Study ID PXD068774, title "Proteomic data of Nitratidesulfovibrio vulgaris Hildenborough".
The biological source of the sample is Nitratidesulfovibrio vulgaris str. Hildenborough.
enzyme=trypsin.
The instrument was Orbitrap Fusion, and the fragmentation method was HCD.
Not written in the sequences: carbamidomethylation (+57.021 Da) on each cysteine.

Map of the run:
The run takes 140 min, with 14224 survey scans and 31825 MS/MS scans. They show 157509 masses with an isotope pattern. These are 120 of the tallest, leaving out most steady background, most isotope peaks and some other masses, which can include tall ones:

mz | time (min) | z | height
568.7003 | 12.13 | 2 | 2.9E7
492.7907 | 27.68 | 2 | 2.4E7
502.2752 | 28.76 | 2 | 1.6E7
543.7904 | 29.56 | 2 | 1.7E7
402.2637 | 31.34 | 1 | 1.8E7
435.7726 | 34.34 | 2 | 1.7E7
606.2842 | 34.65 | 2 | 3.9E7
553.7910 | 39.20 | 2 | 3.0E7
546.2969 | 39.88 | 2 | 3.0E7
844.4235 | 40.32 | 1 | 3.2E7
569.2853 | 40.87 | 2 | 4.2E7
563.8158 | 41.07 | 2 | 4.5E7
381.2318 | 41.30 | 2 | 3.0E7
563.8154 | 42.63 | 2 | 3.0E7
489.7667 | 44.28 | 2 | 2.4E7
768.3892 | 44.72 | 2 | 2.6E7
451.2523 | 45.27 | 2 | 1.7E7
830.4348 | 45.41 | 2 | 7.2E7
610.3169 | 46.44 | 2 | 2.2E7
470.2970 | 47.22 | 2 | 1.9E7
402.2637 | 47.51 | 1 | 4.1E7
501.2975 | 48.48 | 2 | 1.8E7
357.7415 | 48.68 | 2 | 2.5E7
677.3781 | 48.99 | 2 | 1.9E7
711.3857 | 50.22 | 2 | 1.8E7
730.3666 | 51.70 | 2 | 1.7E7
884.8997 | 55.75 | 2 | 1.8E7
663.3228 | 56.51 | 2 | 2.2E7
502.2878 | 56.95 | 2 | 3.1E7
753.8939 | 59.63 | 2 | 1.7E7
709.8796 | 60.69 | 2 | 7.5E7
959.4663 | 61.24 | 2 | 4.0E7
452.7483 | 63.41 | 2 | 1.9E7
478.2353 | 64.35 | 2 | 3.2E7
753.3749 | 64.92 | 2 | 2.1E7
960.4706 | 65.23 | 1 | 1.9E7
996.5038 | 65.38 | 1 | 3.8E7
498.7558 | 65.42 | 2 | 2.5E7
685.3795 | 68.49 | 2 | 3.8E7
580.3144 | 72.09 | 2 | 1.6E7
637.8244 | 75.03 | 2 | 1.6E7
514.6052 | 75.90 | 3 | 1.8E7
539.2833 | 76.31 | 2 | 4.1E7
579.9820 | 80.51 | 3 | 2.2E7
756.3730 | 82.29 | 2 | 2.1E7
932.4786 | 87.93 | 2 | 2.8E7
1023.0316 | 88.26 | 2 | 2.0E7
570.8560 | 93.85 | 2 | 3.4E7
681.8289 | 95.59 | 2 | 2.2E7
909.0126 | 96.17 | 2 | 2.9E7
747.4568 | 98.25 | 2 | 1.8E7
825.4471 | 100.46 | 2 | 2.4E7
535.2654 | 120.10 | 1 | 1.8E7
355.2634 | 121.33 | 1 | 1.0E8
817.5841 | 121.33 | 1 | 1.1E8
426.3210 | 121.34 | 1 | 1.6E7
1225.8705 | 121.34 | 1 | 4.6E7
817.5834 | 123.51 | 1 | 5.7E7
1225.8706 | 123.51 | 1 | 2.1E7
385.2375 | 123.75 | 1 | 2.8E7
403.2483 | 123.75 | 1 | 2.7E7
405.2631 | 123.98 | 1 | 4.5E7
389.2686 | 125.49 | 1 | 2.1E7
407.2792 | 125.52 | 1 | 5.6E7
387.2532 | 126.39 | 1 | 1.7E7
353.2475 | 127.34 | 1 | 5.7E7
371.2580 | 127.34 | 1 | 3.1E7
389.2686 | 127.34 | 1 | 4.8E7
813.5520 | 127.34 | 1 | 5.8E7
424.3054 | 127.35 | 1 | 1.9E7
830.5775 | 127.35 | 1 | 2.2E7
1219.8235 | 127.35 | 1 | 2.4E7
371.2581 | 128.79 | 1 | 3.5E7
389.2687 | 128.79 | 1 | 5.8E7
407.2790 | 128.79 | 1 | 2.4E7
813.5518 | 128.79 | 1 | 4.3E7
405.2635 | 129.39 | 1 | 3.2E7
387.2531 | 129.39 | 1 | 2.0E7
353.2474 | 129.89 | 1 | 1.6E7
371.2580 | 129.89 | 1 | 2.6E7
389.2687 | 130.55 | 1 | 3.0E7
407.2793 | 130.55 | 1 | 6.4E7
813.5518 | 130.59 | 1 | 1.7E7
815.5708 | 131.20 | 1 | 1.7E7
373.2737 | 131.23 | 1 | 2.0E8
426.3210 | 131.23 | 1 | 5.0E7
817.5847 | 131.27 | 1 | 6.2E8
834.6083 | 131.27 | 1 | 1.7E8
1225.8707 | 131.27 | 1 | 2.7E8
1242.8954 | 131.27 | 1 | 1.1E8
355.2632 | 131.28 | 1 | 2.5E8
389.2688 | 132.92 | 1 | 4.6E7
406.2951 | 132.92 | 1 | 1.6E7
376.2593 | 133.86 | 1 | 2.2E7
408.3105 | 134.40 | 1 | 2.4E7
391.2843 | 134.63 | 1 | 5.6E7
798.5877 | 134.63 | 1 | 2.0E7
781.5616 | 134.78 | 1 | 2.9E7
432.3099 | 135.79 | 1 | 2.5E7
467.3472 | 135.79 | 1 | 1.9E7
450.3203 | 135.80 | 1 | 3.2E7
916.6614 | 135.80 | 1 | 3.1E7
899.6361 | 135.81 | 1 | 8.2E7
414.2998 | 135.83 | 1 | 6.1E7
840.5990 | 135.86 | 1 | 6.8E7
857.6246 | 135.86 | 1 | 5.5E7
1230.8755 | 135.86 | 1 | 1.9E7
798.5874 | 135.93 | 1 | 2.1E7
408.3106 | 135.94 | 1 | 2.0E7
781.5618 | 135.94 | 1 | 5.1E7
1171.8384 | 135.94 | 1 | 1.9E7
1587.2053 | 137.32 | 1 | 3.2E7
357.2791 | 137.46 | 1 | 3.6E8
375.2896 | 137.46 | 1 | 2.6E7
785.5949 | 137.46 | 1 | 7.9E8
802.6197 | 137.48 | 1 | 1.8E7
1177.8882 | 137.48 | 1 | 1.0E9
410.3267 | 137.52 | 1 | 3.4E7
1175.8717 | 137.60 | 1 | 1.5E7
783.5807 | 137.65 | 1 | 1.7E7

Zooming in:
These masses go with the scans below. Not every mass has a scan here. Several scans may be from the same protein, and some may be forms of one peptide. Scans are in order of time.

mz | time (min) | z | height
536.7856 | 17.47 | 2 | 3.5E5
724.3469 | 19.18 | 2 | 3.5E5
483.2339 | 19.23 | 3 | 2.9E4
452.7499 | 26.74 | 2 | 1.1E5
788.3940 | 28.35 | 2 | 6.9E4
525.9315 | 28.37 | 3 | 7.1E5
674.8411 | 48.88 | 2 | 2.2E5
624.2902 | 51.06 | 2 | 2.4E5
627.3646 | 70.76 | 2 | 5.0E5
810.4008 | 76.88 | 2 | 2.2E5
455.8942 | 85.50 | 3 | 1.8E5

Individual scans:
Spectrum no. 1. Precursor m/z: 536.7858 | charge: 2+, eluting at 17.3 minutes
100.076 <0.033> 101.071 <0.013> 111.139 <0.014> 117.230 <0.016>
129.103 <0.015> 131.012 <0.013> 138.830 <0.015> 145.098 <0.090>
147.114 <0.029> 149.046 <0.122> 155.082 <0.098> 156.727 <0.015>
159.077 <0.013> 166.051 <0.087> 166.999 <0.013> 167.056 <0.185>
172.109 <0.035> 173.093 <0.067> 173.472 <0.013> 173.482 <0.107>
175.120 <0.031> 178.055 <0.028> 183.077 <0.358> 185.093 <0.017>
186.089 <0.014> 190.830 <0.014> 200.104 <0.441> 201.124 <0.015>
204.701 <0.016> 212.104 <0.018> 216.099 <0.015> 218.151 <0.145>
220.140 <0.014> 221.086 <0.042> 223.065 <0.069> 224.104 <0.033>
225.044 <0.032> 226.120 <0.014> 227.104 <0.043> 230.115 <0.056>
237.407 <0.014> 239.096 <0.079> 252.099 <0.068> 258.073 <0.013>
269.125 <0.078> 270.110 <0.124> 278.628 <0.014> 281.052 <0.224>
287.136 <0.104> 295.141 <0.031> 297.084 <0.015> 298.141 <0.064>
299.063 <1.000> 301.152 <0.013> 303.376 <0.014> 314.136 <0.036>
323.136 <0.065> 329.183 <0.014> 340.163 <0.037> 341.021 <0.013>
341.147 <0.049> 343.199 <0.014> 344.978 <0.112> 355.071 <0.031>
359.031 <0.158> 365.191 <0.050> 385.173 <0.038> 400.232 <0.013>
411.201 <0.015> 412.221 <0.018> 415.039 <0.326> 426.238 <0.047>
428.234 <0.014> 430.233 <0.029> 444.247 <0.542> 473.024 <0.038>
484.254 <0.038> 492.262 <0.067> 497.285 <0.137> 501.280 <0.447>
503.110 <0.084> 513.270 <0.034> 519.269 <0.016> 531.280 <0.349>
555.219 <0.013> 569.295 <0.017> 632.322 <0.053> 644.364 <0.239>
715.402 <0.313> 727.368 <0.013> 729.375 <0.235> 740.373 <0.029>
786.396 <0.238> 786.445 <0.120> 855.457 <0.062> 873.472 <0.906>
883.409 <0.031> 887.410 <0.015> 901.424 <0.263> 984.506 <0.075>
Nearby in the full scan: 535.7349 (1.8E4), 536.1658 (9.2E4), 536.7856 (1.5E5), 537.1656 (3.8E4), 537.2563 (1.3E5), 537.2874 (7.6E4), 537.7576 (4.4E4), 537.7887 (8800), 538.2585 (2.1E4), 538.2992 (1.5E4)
Peak annotations: 101.071 imm. Q, 129.103 y1-H2O, 147.114 y1, 159.077 int SA, 172.109 a2, 183.077 b2-NH3, 185.093 int SP, 200.104 b2, 201.124 y2-NH3, 212.104 int SAA-H2O, 216.099 int QS, 218.151 y2, 227.104 int PE, 230.115 int SAA, 269.125 b3-H2O, 270.110 b3-NH3, 287.136 b3, 298.141 int PEA, 314.136 int SPE, 329.183 y3-H2O, 340.163 b4-H2O, 341.147 b4-NH3, 343.199 int SAAL, 385.173 int SPEA, 411.201 b5-H2O, 426.238 y4-H2O, 428.234 y9-H2O++, 444.247 y4, 492.262 y10-H2O++, 513.270 y5-H2O, 531.280 y5, 644.364 y6, 715.402 y7, 786.445 y8, 855.457 y9-H2O, 873.472 y9, 984.506 y10-NH3
Candidate: AQSAALSPEAK
Estimated confidence: very high, 99%
From: Outer membrane protein OmpH, putative (DVU_2370, Q729I1)

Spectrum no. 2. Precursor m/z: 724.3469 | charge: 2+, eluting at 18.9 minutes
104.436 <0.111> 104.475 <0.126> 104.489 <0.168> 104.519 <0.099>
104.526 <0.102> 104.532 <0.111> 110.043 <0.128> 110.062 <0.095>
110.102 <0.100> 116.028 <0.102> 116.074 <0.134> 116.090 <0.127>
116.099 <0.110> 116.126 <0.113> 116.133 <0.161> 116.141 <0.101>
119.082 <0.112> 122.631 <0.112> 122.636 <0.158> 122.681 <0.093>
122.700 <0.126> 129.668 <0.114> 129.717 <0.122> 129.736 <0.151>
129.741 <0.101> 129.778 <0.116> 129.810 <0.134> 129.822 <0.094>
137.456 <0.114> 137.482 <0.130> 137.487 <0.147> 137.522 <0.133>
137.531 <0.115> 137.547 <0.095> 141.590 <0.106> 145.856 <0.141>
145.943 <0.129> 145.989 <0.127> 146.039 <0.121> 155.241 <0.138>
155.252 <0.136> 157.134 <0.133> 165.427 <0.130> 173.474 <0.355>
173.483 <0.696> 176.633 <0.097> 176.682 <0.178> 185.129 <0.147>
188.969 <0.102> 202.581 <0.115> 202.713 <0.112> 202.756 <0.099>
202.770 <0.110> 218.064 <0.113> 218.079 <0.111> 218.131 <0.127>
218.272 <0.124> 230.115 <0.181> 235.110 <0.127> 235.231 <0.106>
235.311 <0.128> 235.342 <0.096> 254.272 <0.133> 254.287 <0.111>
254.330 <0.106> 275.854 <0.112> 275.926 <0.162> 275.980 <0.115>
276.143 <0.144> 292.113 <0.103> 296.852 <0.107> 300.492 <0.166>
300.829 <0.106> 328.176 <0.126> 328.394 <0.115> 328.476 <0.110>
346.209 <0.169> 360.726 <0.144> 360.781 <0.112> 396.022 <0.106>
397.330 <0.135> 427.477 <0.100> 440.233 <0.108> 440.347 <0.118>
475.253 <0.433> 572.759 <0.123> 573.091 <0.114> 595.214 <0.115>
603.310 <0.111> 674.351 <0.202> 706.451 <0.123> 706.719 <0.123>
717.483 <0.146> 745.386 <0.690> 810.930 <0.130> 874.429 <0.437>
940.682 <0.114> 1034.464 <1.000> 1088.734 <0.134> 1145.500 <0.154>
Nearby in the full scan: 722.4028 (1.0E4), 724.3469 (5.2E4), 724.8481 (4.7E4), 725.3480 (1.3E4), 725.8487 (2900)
Peak annotations: 157.134 a2, 185.129 b2, 346.209 y3, 475.253 y4, 572.759 y10-H2O++, 603.310 y5, 674.351 y6, 745.386 y7, 874.429 y8, 1034.464 y9, 1145.500 y10-NH3
Candidate: LATQCEAAQEAQK
Estimated confidence: very high, 99%
From: Outer membrane protein OmpH, putative (DVU_2370, Q729I1)

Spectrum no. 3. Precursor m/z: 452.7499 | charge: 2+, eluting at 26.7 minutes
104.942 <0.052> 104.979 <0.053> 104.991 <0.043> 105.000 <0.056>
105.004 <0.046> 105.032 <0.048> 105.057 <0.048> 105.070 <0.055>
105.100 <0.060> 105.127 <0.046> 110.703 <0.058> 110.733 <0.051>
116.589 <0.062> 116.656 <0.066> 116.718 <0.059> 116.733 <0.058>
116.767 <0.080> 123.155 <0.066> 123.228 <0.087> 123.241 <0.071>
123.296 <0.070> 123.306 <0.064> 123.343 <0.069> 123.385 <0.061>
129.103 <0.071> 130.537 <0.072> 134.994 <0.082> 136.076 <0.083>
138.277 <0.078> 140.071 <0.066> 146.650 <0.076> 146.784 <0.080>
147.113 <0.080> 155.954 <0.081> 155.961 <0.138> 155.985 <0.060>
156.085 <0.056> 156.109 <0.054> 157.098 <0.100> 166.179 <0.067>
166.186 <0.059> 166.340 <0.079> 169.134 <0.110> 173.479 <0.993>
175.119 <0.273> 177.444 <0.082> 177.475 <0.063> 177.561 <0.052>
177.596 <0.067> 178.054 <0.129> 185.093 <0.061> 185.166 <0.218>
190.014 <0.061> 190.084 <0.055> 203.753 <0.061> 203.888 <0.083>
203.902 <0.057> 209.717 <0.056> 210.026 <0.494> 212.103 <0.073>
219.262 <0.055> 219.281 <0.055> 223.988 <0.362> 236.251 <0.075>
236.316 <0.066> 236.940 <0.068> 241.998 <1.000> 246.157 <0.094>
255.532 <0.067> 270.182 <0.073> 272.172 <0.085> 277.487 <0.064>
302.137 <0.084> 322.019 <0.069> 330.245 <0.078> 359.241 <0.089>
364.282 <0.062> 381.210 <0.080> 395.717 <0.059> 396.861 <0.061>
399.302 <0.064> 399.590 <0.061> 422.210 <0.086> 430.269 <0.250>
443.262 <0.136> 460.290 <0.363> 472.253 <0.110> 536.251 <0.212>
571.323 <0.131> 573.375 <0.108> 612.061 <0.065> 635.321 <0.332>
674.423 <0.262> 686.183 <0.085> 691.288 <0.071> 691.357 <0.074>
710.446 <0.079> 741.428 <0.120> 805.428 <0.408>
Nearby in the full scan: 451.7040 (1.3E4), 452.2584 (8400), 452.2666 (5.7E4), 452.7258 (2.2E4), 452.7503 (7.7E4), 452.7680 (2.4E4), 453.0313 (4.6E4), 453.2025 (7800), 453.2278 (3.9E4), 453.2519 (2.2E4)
Peak annotations: 129.103 a2, 147.113 y1, 157.098 b2, 270.182 b3, 422.210 y3, 472.253 y4-CH4SO, 536.251 y4, 571.323 y5-CH4SO, 635.321 y5, 741.428 y7-CH4SO, 805.428 y7
Candidate: VGIVNM[+15.9949]QK
Estimated confidence: high, 90%
From: Outer membrane protein OmpH, putative (DVU_2370, Q729I1)
Further peaks fit a co-eluting peptide: QTTLTLAR (2+, m/z 452.27): 175.119 y1, 246.157 y2, 359.241 y3, 460.290 y4, 573.375 y5, 674.423 y6

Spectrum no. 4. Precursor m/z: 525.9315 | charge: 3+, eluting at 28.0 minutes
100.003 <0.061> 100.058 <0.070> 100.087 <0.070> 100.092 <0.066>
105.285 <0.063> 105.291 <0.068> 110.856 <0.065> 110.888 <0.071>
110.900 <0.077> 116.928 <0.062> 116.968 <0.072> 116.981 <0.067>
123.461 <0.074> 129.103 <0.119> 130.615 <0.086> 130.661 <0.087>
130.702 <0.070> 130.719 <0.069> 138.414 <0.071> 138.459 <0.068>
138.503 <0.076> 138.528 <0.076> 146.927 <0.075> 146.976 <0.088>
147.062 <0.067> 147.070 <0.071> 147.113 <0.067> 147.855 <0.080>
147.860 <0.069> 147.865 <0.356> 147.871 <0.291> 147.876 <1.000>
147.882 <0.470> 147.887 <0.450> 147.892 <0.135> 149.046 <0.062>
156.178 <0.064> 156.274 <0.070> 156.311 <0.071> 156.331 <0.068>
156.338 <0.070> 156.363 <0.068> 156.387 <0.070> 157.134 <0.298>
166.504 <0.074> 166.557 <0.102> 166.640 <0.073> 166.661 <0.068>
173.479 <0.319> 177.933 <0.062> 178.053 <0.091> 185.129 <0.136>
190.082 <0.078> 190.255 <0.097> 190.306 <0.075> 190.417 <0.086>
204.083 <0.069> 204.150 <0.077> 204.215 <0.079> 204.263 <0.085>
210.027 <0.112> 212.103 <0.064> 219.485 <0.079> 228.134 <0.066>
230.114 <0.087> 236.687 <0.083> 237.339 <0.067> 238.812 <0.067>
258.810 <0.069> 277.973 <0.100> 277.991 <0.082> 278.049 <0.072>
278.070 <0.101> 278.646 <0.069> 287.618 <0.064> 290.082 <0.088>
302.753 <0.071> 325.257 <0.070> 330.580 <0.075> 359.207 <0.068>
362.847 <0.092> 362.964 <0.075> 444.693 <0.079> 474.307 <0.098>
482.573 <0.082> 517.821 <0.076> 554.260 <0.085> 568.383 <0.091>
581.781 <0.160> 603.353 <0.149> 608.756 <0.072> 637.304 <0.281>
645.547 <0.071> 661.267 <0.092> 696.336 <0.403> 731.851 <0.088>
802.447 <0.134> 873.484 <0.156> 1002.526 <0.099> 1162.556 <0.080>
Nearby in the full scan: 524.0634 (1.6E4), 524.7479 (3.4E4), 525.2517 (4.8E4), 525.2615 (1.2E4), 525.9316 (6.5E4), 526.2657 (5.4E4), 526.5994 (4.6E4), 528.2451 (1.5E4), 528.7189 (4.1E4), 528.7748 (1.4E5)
Relative to scan 2, the neutral mass is about 128.09 Da heavier. The peaks in common include scan 2's b2. Shifted by that mass: scan 2's y3 to 474.307 (y4 here), y4 to 603.353 (y5 here), y6 to 802.447 (y7 here), y7 to 873.484 (y8 here), y8 to 1002.526 (y9 here).
Peak annotations: 129.103 y1-H2O, 147.113 y1, 157.134 a2, 185.129 b2, 474.307 y4, 581.781 y10++, 603.353 y5, 637.304 y11-NH3++, 696.336 y12++, 731.851 y13++, 802.447 y7, 873.484 y8, 1002.526 y9, 1162.556 y10
Candidate: LATQCEAAQEAQKK
Estimated confidence: very high, 99%
From: Outer membrane protein OmpH, putative (DVU_2370, Q729I1)

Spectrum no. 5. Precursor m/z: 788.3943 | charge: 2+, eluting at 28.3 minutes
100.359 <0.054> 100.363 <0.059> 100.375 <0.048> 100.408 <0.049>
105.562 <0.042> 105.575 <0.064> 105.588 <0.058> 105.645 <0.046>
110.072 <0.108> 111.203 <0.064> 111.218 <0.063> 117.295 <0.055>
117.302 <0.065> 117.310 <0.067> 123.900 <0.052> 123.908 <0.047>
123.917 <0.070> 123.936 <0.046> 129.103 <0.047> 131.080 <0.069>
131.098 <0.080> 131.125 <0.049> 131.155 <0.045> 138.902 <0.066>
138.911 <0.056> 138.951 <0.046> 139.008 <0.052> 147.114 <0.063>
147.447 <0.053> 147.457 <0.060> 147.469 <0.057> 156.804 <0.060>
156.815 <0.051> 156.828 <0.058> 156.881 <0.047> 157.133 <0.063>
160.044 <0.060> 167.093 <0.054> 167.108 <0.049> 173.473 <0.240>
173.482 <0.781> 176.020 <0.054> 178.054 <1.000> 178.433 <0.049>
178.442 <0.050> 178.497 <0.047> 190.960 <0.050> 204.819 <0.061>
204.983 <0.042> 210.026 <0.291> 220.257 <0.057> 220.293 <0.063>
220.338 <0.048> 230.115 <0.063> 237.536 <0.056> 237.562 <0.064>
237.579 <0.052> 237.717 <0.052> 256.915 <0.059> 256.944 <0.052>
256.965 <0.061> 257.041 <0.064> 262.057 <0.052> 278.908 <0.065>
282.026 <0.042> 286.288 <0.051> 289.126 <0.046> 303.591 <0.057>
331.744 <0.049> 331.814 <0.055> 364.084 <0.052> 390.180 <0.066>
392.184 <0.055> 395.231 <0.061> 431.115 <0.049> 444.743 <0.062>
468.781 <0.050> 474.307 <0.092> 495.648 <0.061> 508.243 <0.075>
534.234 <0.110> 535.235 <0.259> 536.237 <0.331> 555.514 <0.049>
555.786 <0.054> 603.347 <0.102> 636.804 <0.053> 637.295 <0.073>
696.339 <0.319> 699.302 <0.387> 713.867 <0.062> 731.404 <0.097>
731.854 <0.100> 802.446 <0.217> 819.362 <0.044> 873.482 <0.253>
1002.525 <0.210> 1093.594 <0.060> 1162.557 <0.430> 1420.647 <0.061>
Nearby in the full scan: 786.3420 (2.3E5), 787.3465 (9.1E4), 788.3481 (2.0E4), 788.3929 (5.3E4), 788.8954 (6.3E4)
Same neutral mass as scan 4, at another charge and at about the same time. Shared peaks include that scan's y4, y5, y7, y8, y9, y10, y12++ and y13++.
Peak annotations: 129.103 y1-H2O, 147.114 y1, 157.133 a2, 474.307 y4, 603.347 y5, 636.804 y11-H2O++, 637.295 y11-NH3++, 696.339 y12++, 731.404 y6, 731.854 y13++, 802.446 y7, 873.482 y8, 1002.525 y9, 1162.557 y10
Candidate: LATQCEAAQEAQKK
Estimated confidence: very high, 99%
From: Outer membrane protein OmpH, putative (DVU_2370, Q729I1)

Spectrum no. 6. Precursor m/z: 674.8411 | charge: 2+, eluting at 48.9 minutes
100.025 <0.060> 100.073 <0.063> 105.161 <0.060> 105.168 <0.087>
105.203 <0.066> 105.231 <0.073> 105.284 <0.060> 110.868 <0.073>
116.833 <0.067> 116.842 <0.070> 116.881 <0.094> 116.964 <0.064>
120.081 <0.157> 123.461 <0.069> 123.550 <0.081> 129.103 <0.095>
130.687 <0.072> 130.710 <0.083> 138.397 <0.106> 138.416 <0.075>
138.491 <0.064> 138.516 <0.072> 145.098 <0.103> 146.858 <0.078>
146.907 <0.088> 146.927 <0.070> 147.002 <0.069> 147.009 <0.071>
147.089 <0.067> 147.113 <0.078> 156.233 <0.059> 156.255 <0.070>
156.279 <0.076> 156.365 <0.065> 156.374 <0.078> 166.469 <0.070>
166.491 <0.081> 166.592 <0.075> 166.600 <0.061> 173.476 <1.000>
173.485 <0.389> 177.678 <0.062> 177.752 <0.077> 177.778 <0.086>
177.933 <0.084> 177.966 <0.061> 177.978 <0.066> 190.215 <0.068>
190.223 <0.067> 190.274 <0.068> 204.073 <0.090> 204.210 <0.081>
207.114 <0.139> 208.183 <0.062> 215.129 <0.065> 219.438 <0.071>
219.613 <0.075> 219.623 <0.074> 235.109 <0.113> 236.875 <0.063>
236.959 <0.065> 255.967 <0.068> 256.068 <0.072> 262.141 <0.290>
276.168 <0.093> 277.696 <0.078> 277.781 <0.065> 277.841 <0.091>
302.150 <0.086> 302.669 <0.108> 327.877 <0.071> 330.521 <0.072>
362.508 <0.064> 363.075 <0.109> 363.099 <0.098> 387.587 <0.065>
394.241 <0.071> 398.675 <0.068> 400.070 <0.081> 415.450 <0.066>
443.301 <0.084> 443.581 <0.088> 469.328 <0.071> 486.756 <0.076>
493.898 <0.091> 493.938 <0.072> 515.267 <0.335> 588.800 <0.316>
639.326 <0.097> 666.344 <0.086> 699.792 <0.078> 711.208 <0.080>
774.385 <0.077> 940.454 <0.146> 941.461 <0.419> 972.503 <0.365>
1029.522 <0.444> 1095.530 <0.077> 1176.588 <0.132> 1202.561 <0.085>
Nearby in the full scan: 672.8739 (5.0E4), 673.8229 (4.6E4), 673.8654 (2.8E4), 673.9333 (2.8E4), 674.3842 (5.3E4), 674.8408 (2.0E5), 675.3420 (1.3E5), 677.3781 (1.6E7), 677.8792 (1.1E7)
Peak annotations: 120.081 imm. F, 129.103 y1-H2O, 145.098 a2, 147.113 y1, 262.141 y2, 302.150 b3-H2O, 486.756 y8++, 515.267 y9++, 588.800 y10++, 639.326 y11++, 972.503 y8, 1029.522 y9, 1176.588 y10, 1202.561 b11
Candidate: ATFGPEKDQLDK
Estimated confidence: very high, 99%
From: Outer membrane protein OmpH, putative (DVU_2370, Q729I1)

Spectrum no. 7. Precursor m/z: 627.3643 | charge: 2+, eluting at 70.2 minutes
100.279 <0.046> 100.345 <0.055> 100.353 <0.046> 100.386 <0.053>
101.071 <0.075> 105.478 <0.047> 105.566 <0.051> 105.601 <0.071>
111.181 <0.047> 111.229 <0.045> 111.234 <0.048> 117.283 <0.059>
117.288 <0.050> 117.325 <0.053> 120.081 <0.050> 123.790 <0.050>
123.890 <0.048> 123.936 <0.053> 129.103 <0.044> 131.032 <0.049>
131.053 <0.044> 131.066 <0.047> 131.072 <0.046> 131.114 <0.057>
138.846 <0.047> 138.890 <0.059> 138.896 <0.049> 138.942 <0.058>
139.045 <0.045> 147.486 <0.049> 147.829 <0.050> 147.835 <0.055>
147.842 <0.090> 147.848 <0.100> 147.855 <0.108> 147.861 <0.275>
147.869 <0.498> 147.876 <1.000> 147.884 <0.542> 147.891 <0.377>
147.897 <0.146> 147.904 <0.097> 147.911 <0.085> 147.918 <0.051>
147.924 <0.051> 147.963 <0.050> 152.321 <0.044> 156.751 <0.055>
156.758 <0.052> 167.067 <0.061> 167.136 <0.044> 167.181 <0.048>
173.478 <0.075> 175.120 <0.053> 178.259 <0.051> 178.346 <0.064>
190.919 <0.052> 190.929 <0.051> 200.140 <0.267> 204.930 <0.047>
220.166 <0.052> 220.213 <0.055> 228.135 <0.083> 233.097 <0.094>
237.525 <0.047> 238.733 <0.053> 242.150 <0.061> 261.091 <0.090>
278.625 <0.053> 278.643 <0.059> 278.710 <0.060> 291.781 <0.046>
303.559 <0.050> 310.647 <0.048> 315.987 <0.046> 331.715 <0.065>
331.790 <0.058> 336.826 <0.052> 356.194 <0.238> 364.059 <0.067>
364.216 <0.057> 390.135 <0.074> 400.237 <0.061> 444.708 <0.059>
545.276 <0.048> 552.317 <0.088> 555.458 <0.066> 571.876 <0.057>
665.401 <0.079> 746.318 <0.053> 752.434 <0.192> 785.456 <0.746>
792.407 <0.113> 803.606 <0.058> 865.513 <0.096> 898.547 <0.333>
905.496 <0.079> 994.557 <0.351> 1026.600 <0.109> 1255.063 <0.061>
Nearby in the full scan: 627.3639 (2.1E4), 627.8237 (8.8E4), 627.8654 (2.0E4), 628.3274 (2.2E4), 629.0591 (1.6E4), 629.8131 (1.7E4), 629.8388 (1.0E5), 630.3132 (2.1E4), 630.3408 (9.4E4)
Peak annotations: 101.071 imm. Q, 175.120 y1, 200.140 a2, 228.135 b2, 356.194 b3, 785.456 y7, 898.547 y8, 1026.600 y9
Candidate: NLQLPLVVSDR
Estimated confidence: high, 90%
From: GTP cyclohydrolase FolE2 (folE2, Q727G3)

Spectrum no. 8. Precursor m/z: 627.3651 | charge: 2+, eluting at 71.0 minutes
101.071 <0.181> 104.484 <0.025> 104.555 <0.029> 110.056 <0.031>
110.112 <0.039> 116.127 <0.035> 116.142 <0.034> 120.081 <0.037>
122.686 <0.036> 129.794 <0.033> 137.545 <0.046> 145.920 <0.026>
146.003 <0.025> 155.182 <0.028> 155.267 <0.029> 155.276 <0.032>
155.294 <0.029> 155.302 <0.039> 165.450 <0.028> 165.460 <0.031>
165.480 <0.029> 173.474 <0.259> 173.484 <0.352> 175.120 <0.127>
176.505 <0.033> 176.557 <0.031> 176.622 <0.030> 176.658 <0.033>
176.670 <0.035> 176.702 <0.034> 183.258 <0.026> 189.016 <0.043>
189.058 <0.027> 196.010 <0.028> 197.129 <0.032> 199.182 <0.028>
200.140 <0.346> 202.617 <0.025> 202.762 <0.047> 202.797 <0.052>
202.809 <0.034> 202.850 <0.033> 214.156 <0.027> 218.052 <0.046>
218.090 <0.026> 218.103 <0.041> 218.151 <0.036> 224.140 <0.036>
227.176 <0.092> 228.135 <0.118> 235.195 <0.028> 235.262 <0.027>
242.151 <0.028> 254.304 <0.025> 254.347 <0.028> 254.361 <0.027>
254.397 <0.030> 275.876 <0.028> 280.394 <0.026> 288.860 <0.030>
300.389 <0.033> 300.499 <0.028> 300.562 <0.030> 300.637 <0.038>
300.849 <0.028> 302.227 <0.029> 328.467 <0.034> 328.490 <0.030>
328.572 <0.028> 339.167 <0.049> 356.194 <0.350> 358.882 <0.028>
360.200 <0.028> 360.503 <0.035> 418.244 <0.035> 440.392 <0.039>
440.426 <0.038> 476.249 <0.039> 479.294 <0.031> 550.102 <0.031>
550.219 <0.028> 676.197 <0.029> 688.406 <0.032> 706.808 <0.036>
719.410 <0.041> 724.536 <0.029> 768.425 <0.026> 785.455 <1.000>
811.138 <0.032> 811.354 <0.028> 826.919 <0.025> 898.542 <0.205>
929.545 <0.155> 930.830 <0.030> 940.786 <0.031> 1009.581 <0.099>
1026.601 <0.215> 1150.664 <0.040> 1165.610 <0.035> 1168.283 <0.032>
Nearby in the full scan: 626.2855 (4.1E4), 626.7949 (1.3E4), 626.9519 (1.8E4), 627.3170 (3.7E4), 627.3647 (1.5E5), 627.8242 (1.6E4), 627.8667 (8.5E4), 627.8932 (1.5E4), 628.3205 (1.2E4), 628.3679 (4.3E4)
Same precursor as scan 7. Shared peaks include scan 7's b2, b3, y1, y7, y8 and y9.
Peak annotations: 101.071 imm. Q, 175.120 y1, 200.140 a2, 214.156 int LQ-CO, 228.135 b2, 242.151 int LQ, 339.167 b3-NH3, 356.194 b3, 476.249 y4, 688.406 y6, 768.425 y7-NH3, 785.455 y7, 898.542 y8, 1009.581 y9-NH3, 1026.601 y9
Candidate: NLQLPLVVSDR
Estimated confidence: very high, 99%
From: GTP cyclohydrolase FolE2 (folE2, Q727G3)

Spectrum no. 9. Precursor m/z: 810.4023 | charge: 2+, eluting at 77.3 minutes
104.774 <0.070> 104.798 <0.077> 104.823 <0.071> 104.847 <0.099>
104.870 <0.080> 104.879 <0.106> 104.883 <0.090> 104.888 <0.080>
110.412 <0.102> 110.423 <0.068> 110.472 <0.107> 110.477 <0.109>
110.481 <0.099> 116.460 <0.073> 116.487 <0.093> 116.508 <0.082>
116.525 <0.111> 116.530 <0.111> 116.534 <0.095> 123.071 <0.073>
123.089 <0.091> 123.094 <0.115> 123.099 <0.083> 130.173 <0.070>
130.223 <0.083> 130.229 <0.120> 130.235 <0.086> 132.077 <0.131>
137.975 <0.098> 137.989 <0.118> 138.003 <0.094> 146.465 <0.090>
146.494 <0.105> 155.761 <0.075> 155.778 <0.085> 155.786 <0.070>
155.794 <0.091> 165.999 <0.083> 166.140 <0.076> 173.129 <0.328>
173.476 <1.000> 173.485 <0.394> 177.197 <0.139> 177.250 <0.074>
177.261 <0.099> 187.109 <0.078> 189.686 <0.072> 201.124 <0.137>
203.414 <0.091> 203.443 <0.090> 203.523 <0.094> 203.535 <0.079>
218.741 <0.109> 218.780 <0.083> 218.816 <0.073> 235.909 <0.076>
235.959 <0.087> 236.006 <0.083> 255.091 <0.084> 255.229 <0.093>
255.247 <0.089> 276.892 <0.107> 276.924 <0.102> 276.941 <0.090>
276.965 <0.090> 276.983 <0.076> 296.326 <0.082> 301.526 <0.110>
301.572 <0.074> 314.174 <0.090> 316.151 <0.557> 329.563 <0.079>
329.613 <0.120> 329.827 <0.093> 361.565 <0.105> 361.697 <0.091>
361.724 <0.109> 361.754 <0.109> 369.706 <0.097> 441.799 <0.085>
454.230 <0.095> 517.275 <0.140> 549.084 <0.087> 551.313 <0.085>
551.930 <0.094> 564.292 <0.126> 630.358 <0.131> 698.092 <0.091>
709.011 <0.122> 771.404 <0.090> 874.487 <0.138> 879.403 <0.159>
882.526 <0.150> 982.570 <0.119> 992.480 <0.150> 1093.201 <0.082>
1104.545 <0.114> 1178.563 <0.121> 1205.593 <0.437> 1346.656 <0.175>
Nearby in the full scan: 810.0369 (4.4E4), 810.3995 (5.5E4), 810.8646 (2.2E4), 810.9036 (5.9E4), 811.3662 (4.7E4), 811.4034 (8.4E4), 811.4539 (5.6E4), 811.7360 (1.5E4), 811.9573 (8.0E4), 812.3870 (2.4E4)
Peak annotations: 173.129 a2, 201.124 b2, 316.151 b3, 517.275 y4, 630.358 y5, 874.487 y7, 1104.545 y9, 1205.593 y10
Candidate: SLDVTDDMLIEVNR
Estimated confidence: very high, 99%
From: Outer membrane protein OmpH, putative (DVU_2370, Q729I1)

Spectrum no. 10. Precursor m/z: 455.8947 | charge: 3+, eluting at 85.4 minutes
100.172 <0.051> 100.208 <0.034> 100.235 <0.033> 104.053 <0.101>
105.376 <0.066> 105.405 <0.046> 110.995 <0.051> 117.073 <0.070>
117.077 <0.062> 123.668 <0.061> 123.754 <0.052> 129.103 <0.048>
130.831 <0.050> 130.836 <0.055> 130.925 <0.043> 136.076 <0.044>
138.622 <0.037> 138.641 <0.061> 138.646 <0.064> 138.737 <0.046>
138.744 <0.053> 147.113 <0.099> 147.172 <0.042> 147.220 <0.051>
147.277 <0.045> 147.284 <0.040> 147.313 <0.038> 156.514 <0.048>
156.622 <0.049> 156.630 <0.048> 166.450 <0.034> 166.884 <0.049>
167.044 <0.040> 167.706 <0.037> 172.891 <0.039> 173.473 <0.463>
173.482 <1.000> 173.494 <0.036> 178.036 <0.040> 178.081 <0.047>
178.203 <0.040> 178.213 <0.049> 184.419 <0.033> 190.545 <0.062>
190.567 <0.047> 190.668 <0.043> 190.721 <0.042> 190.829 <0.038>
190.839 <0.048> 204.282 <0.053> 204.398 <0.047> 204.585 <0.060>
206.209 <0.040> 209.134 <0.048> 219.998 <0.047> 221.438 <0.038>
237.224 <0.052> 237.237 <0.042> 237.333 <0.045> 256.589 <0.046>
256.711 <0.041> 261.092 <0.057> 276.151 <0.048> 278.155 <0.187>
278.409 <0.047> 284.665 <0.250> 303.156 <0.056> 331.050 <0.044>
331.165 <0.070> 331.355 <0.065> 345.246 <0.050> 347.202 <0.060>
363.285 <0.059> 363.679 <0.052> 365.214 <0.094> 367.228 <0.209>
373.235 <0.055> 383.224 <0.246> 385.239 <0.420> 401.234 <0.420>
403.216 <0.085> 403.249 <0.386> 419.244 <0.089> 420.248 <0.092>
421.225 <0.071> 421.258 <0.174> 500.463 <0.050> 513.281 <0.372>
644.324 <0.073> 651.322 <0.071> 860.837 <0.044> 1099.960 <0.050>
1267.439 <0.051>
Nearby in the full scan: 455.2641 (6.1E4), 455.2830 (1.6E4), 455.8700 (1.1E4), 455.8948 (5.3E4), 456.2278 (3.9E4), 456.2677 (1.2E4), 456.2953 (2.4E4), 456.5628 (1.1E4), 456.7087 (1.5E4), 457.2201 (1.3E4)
Peak annotations: 104.053 imm. M, 129.103 y1-H2O, 147.113 y1, 278.155 y2, 513.281 b4, 644.324 b5, 651.322 y5
Candidate: IRQDMAEMIMK
Estimated confidence: high, 90%
From: Outer membrane protein OmpH, putative (DVU_2370, Q729I1)

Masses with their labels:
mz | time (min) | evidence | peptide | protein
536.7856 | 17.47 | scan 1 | AQSAALSPEAK | Outer membrane protein OmpH, putative (Q729I1)
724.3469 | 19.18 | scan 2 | LATQCEAAQEAQK | Outer membrane protein OmpH, putative (Q729I1)
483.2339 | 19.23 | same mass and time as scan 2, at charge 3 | LATQCEAAQEAQK | Outer membrane protein OmpH, putative (Q729I1)
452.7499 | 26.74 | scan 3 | VGIVNM[+15.9949]QK | Outer membrane protein OmpH, putative (Q729I1)
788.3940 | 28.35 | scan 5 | LATQCEAAQEAQKK | Outer membrane protein OmpH, putative (Q729I1)
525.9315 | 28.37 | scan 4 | LATQCEAAQEAQKK | Outer membrane protein OmpH, putative (Q729I1)
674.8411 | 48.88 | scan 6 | ATFGPEKDQLDK | Outer membrane protein OmpH, putative (Q729I1)
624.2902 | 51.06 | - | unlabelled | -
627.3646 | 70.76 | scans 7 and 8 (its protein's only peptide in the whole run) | NLQLPLVVSDR | folE2 (rests on one peptide)
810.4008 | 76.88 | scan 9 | SLDVTDDMLIEVNR | Outer membrane protein OmpH, putative (Q729I1)
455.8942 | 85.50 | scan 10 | IRQDMAEMIMK | Outer membrane protein OmpH, putative (Q729I1)

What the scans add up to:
- Scans 1, 2, 3, 4, 5, 6, 9 and 10: 7 peptides of Outer membrane protein OmpH, putative (DVU_2370, Q729I1). These scans cover residues 26-47, 50-61, 75-85, 117-127 and 155-168 of its 175 residues.